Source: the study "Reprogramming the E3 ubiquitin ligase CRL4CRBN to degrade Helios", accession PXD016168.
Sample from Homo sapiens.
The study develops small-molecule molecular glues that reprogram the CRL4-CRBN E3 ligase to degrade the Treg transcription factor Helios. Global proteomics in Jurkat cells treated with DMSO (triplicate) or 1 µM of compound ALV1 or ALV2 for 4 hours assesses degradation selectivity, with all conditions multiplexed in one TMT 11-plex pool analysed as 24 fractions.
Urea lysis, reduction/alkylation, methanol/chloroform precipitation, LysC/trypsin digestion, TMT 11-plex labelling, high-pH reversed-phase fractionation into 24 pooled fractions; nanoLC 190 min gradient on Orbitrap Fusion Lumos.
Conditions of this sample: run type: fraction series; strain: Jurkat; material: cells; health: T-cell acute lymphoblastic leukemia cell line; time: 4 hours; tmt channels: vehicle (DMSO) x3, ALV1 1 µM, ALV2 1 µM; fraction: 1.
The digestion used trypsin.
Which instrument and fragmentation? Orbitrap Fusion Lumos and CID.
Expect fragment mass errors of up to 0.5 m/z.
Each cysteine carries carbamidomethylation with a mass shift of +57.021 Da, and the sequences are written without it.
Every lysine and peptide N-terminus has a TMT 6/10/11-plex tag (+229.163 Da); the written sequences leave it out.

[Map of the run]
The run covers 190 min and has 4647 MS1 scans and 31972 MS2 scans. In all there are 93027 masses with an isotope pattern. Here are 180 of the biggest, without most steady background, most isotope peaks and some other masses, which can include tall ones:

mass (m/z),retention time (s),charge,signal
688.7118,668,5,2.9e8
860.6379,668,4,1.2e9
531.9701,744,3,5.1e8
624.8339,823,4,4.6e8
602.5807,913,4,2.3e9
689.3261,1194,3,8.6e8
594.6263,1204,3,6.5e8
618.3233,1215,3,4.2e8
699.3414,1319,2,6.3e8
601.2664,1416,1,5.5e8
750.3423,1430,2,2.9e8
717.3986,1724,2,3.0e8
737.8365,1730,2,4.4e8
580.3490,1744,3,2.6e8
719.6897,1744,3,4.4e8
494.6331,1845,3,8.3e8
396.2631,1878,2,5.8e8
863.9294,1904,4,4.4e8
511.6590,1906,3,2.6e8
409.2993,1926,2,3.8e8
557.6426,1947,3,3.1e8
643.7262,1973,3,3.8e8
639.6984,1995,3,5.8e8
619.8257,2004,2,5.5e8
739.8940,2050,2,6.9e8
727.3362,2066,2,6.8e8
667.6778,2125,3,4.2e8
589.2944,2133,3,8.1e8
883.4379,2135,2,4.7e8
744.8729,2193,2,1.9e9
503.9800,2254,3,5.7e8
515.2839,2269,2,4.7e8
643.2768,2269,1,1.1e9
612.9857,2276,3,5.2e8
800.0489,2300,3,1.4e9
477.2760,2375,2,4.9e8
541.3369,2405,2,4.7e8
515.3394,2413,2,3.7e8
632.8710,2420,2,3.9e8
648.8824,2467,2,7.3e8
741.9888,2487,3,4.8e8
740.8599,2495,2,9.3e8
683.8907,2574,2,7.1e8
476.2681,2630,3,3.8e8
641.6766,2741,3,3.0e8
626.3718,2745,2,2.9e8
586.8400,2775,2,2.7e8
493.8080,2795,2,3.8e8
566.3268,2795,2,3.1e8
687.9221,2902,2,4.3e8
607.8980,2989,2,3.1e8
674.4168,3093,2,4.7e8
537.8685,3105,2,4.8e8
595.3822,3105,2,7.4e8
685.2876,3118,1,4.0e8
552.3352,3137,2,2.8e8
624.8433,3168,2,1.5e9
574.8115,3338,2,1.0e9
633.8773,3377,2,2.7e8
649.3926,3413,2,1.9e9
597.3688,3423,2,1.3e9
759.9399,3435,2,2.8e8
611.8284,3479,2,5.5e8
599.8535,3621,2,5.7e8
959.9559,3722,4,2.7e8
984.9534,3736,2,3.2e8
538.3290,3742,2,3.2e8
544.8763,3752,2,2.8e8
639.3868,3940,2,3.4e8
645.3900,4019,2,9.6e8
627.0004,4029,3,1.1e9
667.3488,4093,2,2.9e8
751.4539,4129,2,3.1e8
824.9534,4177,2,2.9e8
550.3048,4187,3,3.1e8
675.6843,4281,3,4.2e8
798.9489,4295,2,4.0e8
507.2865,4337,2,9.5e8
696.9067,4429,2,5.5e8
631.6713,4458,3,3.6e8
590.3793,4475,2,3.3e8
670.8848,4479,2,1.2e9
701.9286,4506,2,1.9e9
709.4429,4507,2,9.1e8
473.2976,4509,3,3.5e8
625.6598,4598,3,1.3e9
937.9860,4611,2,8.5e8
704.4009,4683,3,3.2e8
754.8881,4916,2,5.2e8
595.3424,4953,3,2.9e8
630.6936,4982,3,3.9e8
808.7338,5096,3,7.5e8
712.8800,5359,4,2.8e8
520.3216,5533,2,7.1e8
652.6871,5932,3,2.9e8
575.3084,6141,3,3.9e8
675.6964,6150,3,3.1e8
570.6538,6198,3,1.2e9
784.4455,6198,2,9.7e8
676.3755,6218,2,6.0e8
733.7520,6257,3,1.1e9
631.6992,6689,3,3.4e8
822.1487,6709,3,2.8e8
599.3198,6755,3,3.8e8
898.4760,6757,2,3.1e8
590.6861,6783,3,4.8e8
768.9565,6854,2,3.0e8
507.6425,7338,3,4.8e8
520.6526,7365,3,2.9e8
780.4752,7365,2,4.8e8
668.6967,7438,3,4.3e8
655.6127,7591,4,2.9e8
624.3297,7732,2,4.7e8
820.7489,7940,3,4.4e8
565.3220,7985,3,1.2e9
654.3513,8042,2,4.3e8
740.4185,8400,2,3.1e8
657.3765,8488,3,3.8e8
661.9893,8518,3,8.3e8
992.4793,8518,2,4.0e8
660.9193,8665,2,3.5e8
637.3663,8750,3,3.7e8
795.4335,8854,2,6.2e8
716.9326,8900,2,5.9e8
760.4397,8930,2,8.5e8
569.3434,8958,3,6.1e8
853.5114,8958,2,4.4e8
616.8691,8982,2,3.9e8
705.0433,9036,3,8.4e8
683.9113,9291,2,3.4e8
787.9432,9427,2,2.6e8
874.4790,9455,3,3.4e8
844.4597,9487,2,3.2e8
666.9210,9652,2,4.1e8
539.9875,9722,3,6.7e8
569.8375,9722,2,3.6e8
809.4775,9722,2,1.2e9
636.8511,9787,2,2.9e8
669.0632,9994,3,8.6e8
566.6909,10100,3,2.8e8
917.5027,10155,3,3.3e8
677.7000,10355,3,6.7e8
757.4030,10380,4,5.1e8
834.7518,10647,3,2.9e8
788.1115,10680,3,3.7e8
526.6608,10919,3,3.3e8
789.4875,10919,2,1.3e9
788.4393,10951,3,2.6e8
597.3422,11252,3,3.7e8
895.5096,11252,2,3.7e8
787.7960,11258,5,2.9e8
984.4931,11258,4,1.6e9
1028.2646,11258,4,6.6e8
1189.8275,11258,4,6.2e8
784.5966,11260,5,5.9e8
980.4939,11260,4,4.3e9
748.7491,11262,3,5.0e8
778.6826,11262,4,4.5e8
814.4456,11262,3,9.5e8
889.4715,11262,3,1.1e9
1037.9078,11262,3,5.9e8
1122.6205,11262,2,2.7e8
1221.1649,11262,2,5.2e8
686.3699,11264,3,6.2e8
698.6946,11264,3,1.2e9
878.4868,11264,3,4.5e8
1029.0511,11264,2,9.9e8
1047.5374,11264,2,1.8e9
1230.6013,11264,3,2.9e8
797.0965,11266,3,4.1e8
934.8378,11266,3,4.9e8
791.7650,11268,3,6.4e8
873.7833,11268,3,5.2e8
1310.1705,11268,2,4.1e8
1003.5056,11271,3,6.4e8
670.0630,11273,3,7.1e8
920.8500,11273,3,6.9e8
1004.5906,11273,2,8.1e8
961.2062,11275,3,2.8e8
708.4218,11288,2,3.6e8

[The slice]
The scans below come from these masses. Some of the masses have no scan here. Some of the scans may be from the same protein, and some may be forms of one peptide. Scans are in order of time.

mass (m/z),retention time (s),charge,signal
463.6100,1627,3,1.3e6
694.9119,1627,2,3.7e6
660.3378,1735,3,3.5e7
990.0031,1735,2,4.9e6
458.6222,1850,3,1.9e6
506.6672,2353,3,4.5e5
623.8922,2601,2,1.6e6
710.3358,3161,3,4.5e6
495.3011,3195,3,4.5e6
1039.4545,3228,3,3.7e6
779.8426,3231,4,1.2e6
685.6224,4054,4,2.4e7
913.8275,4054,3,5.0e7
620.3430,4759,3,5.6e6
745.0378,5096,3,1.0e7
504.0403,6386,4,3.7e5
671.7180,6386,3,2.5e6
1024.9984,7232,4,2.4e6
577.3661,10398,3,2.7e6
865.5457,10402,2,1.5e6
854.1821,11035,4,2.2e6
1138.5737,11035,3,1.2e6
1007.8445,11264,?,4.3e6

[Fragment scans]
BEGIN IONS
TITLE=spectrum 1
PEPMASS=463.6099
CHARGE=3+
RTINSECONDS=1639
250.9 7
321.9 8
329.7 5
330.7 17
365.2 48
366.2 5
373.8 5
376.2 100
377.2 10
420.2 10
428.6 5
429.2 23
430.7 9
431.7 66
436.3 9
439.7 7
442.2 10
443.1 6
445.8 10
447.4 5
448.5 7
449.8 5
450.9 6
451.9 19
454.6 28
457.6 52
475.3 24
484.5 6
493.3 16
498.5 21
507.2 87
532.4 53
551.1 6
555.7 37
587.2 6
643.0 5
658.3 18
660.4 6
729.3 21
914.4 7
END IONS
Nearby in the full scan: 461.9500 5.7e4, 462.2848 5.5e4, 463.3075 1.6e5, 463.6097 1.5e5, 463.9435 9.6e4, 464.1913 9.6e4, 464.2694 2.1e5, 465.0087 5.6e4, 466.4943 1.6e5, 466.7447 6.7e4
Peaks accounted for:
329.7: b4^2+
330.7: y4^2+
365.2: b5^2+
376.2: y1
377.2: y1 isotope
420.2: b6-H2O^2+
429.2: b6^2+
475.3: y2
498.5: b8-H2O^2+
507.2: b8^2+
532.4: y3
587.2: b3
658.3: b4
660.4: y4
729.3: b5
914.4: b7
Hits:
- EVEAAQGVK (0.99)
From: Eukaryotic translation initiation factor 5B (EIF5B, O60841)

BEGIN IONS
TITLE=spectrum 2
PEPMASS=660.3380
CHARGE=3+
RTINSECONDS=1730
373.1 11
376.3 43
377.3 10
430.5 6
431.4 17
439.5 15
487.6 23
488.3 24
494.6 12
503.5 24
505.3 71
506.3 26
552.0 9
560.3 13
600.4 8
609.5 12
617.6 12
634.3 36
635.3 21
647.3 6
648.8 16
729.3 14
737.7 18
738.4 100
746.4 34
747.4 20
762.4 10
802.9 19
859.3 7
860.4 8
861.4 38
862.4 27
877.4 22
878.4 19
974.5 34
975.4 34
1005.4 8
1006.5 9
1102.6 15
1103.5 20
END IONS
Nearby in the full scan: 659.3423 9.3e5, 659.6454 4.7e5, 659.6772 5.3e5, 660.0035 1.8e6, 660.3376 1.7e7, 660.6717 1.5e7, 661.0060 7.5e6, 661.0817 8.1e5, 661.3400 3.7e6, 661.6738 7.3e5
Peaks accounted for:
376.3: y1
377.3: y1 isotope
431.4: b6^2+
439.5: y5^2+
487.6: b7^2+
503.5: y6^2+
505.3: y2
506.3: y2 isotope
552.0: b8^2+
560.3: b3
600.4: b9-H2O^2+
609.5: b9^2+
617.6: y8^2+
634.3: y3
647.3: b4
737.7: b11^2+
746.4: b5
747.4: b5 isotope
762.4: y4
859.3: y5-H2O
860.4: y5-NH3
861.4: b6
877.4: y5
974.5: b7
1005.4: y6
1102.6: b8
Hits:
- SNESVDIQDQEEK (0.99)
From: Telomere-associated protein RIF1 (RIF1, Q5UIP0)

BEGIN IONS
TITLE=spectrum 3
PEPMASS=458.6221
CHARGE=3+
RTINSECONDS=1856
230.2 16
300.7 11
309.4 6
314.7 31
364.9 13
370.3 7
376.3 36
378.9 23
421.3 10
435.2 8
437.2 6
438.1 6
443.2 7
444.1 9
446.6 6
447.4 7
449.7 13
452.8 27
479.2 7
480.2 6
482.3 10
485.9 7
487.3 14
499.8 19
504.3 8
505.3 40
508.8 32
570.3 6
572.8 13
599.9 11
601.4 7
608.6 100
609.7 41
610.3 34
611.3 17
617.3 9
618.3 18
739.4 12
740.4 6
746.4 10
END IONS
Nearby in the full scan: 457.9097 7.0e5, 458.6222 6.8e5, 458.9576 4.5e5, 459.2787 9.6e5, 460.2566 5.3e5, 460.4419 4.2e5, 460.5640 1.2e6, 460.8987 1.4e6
Peaks accounted for:
314.7: b3^2+
364.9: y4-H2O^2+
376.3: y1
378.9: b4^2+
435.2: b5^2+
452.8: precursor-H2O^3+
482.3: b2-NH3
485.9: y6-H2O^2+
487.3: y2-H2O
499.8: b6^2+
505.3: y2
601.4: y3-NH3
610.3: b3-H2O
611.3: b3-H2O isotope
618.3: y3
739.4: b4-NH3
740.4: b4-NH3 isotope
746.4: y4
Hits:
- RLEQLEK (0.98)
From: Girdin (CCDC88A, Q3V6T2)

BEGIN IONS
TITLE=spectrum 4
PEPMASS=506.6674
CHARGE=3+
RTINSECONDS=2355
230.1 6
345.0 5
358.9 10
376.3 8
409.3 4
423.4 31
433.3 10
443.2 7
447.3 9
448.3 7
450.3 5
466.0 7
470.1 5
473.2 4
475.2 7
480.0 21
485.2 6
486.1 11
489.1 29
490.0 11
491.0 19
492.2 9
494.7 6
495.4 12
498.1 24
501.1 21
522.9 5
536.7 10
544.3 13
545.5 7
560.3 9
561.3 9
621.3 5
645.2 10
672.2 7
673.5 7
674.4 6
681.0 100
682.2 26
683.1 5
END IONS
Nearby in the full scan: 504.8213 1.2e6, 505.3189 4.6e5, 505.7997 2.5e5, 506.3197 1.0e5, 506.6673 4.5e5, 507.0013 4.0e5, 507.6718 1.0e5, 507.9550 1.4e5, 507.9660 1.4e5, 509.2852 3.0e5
Peaks accounted for:
358.9: b2^2+
376.3: y1
423.4: b3^2+
447.3: y2
480.0: b4^2+
536.7: b5^2+
560.3: y3
673.5: y4
Hits:
- KEELLAK (0.99)
From: Testis-expressed protein 11 (TEX11, Q8IYF3)

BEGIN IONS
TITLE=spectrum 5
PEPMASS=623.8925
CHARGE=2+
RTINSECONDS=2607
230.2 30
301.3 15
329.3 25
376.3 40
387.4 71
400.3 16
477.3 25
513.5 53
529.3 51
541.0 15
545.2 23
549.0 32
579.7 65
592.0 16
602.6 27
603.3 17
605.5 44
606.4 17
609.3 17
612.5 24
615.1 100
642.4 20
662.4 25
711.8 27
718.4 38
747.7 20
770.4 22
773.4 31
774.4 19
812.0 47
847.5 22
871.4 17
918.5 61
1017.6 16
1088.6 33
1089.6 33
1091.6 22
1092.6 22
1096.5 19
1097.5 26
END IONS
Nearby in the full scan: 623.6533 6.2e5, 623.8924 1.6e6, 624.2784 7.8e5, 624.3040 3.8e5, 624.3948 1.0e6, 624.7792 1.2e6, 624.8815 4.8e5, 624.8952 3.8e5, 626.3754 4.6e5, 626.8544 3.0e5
Peaks accounted for:
301.3: a1
329.3: b1
376.3: y1
400.3: b2
477.3: y2
529.3: b3
605.5: y3
606.4: y3 isotope
615.1: precursor-H2O^2+
642.4: b4
718.4: y4
770.4: b5
847.5: y5
871.4: b6
918.5: y6
Hits:
- VAELQTK (0.95)
- VAEIQTK (0.05)
From: Pericentrin (PCNT, O95613) (or a close relative)

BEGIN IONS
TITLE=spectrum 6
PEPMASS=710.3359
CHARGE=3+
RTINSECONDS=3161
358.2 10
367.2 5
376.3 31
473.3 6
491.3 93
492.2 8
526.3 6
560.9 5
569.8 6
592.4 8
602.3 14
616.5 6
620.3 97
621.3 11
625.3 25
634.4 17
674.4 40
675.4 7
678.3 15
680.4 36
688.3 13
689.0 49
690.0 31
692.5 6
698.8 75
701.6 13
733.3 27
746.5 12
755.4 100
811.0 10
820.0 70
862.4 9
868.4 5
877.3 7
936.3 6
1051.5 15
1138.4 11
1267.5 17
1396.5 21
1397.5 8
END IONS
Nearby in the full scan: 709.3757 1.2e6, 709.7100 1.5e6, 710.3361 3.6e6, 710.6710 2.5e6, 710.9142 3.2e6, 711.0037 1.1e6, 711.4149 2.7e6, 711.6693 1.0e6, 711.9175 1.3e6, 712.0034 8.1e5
Peaks accounted for:
358.2: b1
367.2: y4^2+
376.3: y1
473.3: y2-H2O
491.3: y2
492.2: y2 isotope
526.3: b7^2+
560.9: b8-H2O^2+
569.8: b8^2+
592.4: b3
602.3: y3-H2O
620.3: y3
621.3: y3 isotope
625.3: b9-H2O^2+
634.4: b9^2+
698.8: b10^2+
733.3: y4
746.5: b11-H2O^2+
755.4: b11^2+
811.0: b12-H2O^2+
820.0: b12^2+
862.4: y5
868.4: b13-H2O^2+
936.3: b6
1051.5: b7
1138.4: b8
1267.5: b9
1396.5: b10
1397.5: b10 isotope
Hits:
- QSFDDNDSEELEDK (0.99)
From: Eukaryotic translation initiation factor 5B (EIF5B, O60841)

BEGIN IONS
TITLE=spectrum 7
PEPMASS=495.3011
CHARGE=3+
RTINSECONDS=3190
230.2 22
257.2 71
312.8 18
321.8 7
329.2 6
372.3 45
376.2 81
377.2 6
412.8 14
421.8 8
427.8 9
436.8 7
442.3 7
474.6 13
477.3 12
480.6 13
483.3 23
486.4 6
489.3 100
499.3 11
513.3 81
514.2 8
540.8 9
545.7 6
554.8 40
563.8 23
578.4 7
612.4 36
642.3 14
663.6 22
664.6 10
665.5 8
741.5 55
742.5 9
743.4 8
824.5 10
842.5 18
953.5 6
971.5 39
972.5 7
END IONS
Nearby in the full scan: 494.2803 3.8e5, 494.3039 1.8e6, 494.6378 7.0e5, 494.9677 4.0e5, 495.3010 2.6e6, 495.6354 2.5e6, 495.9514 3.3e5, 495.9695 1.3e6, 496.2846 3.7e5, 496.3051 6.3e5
Peaks accounted for:
257.2: y2^2+
321.8: y3^2+
329.2: b1
372.3: y4^2+
376.2: y1
377.2: y1 isotope
412.8: b6-H2O^2+
421.8: b6^2+
427.8: y5-H2O^2+
436.8: y5^2+
442.3: b2
477.3: b7-H2O^2+
486.4: b7^2+
489.3: precursor-H2O^3+
499.3: b3
513.3: y2
514.2: y2 isotope
545.7: b8-H2O^2+
554.8: b8^2+
578.4: y8^2+
612.4: b4
642.3: y3
741.5: b5
742.5: b5 isotope
824.5: b6-H2O
842.5: b6
953.5: b7-H2O
971.5: b7
972.5: b7 isotope
Hits:
- VLGLETEHK (0.99)
From: Pericentrin (PCNT, O95613)

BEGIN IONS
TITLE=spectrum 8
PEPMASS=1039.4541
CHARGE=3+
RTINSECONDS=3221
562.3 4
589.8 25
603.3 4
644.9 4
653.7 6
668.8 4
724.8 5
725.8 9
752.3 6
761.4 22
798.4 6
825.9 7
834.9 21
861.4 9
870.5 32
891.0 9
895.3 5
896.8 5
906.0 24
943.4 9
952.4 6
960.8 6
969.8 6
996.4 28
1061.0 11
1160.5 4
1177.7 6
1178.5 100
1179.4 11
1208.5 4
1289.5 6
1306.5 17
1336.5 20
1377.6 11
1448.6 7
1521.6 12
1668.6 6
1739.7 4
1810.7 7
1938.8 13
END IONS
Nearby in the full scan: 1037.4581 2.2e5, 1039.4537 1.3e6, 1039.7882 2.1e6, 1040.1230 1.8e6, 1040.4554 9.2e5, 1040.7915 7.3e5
Peaks accounted for:
562.3: y3
589.8: y8^2+
653.7: y9^2+
668.8: b11^2+
724.8: y11^2+
725.8: b13^2+
761.4: b14^2+
798.4: y12^2+
834.9: b15^2+
861.4: b16-H2O^2+
870.5: b16^2+
891.0: y15^2+
895.3: b6
896.8: b17-H2O^2+
906.0: b17^2+
952.4: y6
960.8: b18-H2O^2+
969.8: b18^2+
996.4: b7
1061.0: y19^2+
1178.5: y8
1179.4: y8 isotope
1208.5: b9
1289.5: y9-NH3
1336.5: b11
1377.6: y10
1448.6: y11
1521.6: b14
1668.6: b15
1739.7: b16
1810.7: b17
1938.8: b18
Hits:
- STSCDDTPDGAGGAFAAQPEDCDGEK (0.90)
From: Pericentrin (PCNT, O95613)

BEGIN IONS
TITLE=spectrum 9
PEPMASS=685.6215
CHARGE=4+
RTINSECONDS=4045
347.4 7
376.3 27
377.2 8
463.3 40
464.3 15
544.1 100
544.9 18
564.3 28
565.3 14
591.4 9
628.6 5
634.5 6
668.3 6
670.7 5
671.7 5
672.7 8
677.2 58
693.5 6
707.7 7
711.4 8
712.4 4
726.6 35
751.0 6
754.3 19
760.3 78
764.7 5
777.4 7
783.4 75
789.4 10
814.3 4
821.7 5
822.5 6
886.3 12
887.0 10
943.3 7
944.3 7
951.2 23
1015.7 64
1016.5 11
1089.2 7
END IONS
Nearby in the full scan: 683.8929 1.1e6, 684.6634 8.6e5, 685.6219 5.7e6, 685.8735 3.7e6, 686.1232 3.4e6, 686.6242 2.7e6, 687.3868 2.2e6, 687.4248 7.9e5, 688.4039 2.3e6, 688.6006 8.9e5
Peaks accounted for:
376.3: y1
377.2: y1 isotope
463.3: y2
464.3: y2 isotope
544.1: b6^2+
564.3: y3
693.5: y4-H2O
707.7: b9^2+
711.4: y4
712.4: y4 isotope
764.7: b10^2+
821.7: b11^2+
822.5: y5-H2O
886.3: b12^2+
Hits:
- ETVAVKPTENNEEEFTSK (0.99)
From: Eukaryotic translation initiation factor 5B (EIF5B, O60841)

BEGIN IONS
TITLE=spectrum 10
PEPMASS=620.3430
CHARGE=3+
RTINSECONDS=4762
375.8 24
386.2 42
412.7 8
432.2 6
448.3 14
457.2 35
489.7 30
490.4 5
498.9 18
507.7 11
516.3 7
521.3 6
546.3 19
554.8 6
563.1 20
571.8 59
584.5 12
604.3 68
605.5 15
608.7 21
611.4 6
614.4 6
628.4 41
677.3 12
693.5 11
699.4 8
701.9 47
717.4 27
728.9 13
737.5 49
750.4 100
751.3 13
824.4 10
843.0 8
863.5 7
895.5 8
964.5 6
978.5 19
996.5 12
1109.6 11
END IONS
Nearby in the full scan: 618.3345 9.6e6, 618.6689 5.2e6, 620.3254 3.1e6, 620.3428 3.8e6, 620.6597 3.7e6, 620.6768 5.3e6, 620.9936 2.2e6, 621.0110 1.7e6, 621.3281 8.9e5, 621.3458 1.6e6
Peaks accounted for:
375.8: y6^2+
412.7: b5^2+
432.2: y7^2+
448.3: b6^2+
489.7: b7-H2O^2+
498.9: b7^2+
546.3: b8-H2O^2+
604.3: b9^2+
611.4: y11-H2O^2+
614.4: precursor-H2O^3+
677.3: b4
750.4: y6
824.4: b5
843.0: b13^2+
863.5: y7
895.5: b6
964.5: y8
978.5: b7-H2O
996.5: b7
1109.6: b8
Hits:
- QYVGFATLPNQVHR (0.98)
From: Septin-5 (SEPTIN5, Q99719)

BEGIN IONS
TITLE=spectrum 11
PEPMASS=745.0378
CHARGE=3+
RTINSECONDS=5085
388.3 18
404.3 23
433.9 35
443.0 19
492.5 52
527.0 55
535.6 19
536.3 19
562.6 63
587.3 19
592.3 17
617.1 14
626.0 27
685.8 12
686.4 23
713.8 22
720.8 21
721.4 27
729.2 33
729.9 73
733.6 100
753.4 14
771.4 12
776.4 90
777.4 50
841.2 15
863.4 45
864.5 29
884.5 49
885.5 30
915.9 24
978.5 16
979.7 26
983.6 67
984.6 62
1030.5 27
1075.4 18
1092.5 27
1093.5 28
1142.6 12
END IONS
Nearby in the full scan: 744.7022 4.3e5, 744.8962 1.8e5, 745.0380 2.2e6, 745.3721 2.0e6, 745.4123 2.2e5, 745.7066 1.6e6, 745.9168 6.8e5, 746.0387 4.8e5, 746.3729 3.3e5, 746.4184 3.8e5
Peaks accounted for:
404.3: y3
443.0: b6^2+
492.5: b7^2+
562.6: b9-H2O^2+
587.3: b3
592.3: y5
626.0: y12^2+
685.8: b11^2+
729.2: b12^2+
753.4: b5-H2O
771.4: b5
776.4: y7
777.4: y7 isotope
863.4: y8
864.5: y8 isotope
884.5: b6
885.5: b6 isotope
915.9: b16^2+
978.5: y9
979.7: b17^2+
983.6: b7
1030.5: b18^2+
1092.5: y10
Hits:
- ELDPSLVSANDSPSGMQTR (0.99)
From: Telomere-associated protein RIF1 (RIF1, Q5UIP0)

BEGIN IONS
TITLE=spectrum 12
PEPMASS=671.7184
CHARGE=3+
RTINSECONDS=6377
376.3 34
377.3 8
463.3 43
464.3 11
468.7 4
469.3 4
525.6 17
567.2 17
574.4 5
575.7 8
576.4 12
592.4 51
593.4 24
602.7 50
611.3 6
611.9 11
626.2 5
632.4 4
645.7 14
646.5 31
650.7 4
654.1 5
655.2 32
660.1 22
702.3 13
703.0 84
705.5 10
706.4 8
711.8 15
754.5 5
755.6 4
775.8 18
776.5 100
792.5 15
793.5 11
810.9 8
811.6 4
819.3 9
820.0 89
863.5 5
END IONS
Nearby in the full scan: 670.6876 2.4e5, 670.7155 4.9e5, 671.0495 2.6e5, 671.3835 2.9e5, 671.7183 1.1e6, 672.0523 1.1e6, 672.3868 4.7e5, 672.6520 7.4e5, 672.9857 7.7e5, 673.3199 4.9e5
Peaks accounted for:
376.3: y1
377.3: y1 isotope
463.3: y2
464.3: y2 isotope
525.6: b8^2+
574.4: y3-H2O
592.4: y3
593.4: y3 isotope
611.3: b10^2+
632.4: y10^2+
655.2: b11^2+
705.5: y4
711.8: b12^2+
775.8: b13^2+
792.5: y5
810.9: b14-NH3^2+ or b14-H2O^2+
819.3: b14^2+
863.5: y6
Hits:
- HQAALGELTASLESK (0.99)
From: Pericentrin (PCNT, O95613)

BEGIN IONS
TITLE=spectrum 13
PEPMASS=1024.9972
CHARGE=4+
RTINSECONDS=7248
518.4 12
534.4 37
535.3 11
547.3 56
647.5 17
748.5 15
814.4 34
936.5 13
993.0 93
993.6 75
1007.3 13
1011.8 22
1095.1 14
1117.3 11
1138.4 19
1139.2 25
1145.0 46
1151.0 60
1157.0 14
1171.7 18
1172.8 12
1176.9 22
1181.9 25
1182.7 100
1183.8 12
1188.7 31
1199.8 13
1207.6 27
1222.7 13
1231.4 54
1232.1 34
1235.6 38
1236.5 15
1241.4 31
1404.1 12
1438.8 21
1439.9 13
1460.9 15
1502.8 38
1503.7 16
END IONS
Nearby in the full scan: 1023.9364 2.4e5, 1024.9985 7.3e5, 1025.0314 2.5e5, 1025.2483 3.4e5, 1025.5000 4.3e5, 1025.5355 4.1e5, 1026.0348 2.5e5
Peaks accounted for:
534.4: y3
535.3: y3 isotope
647.5: y4
748.5: y5
993.6: b16^2+
1138.4: b19^2+
1181.9: b20^2+
1231.4: b21^2+
1404.1: b25^2+
Hits:
- SDSSEGFLQLPHQDSQDSSSVGSNSLEDGQTLGTK as its M+1 isotope (0.65)
- SDSSEGFLQLPHQDSQ[+0.9840]DSSSVGSNSLEDGQTLGTK (0.05)
- SDSSEGFLQLPHQ[+0.9840]DSQDSSSVGSNSLEDGQTLGTK (0.05)
From: Girdin (CCDC88A, Q3V6T2), if the peptide is right

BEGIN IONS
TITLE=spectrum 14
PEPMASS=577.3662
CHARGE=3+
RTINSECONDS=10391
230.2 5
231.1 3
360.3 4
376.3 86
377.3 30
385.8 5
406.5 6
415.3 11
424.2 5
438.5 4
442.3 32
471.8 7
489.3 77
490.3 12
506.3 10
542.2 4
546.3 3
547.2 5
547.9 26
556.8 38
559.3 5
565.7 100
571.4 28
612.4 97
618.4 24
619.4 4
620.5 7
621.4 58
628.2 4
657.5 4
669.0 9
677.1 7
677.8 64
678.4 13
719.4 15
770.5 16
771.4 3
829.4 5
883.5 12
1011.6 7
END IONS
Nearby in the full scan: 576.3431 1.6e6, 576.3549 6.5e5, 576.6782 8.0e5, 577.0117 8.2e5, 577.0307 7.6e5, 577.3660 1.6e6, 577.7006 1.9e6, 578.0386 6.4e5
Peaks accounted for:
360.3: y4^2+
376.3: y1
377.3: y1 isotope
385.8: b5^2+
415.3: y5-H2O^2+
424.2: y5^2+
442.3: b6^2+
471.8: y6-H2O^2+
489.3: y2
490.3: y2 isotope
506.3: b7^2+
547.9: b8-H2O^2+
556.8: b8^2+
571.4: precursor-H2O^3+
612.4: b9-H2O^2+
618.4: y3
619.4: y3 isotope
621.4: b9^2+
657.5: b4
669.0: b10-H2O^2+
677.8: b10^2+
719.4: y4
770.5: b5
771.4: b5 isotope
829.4: y5-H2O
883.5: b6
1011.6: b7
Hits:
- VQLSLLQTELK (0.99)
From: Pericentrin (PCNT, O95613)

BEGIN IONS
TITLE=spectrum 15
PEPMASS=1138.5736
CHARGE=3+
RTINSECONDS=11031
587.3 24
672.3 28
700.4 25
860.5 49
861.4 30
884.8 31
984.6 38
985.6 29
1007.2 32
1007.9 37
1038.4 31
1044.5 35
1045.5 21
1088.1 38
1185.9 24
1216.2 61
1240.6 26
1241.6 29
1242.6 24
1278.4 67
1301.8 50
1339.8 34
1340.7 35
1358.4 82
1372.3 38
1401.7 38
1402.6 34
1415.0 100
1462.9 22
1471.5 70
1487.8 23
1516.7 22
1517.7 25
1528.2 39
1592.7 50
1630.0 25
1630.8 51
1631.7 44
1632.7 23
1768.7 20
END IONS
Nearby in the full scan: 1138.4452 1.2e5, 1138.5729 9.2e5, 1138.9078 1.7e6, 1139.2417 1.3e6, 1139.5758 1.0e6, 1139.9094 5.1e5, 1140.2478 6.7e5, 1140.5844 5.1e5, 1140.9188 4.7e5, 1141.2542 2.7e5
Peaks accounted for:
587.3: y5
672.3: b4
700.4: y6
860.5: b6
861.4: b6 isotope
884.8: y15^2+
984.6: y9
985.6: y9 isotope
1007.2: b16^2+
1038.4: y17^2+
1044.5: b8
1045.5: b8 isotope
1185.9: y20^2+
1240.6: b10
1241.6: y11
1242.6: y11 isotope
1339.8: b11
1340.7: b11 isotope
1401.7: y12
1402.6: y12 isotope
1516.7: y13
1630.8: y14
1631.7: y14 isotope
Hits:
- SLLESTPSPVVFCHNDCQEGNILLLEGR (0.90)
From: Choline kinase alpha (CHKA, P35790)

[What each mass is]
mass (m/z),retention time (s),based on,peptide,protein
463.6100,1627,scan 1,EVEAAQGVK,EIF5B
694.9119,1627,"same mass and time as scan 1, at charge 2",EVEAAQGVK,EIF5B
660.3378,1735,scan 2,SNESVDIQDQEEK,RIF1
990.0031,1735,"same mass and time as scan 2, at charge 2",SNESVDIQDQEEK,RIF1
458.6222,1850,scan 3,RLEQLEK,CCDC88A
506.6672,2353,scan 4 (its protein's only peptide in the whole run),KEELLAK,TEX11 (rests on one peptide)
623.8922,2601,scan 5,VAELQTK,PCNT (or a close relative)
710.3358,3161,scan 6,QSFDDNDSEELEDK,EIF5B
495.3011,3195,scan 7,VLGLETEHK,PCNT
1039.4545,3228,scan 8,STSCDDTPDGAGGAFAAQPEDCDGEK,PCNT
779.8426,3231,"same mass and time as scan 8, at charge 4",STSCDDTPDGAGGAFAAQPEDCDGEK,PCNT
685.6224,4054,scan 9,ETVAVKPTENNEEEFTSK,EIF5B
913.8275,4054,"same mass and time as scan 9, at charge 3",ETVAVKPTENNEEEFTSK,EIF5B
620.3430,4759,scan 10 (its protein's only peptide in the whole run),QYVGFATLPNQVHR,SEPTIN5 (rests on one peptide)
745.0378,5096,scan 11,ELDPSLVSANDSPSGMQTR,RIF1
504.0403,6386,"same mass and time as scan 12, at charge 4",HQAALGELTASLESK,PCNT
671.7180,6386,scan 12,HQAALGELTASLESK,PCNT
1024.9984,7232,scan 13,SDSSEGFLQLPHQDSQDSSSVGSNSLEDGQTLGTK as its M+1 isotope (uncertain),"CCDC88A, if the peptide is right"
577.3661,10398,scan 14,VQLSLLQTELK,PCNT
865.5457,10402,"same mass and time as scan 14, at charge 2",VQLSLLQTELK,PCNT
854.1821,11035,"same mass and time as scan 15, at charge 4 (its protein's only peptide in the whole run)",SLLESTPSPVVFCHNDCQEGNILLLEGR,CHKA (rests on one peptide)
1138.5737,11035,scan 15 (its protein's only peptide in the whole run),SLLESTPSPVVFCHNDCQEGNILLLEGR,CHKA (rests on one peptide)
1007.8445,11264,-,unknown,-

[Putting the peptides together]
- Scans 1, 6 and 9: 3 peptides of Eukaryotic translation initiation factor 5B (EIF5B, O60841). These scans cover residues 77-94, 106-119 and 924-932 of its 1220 residues.
- Scans 2 and 11: 2 peptides of Telomere-associated protein RIF1 (RIF1, Q5UIP0). These scans cover residues 1576-1588 and 2150-2168 of its 2472 residues.
- Scans 5, 7, 8, 12 and 14: 5 peptides of Pericentrin (PCNT, O95613). These scans cover residues 72-97, 670-689, 923-937 and 946-952 of its 3336 residues. 1 of the peptides could also come from a close relative.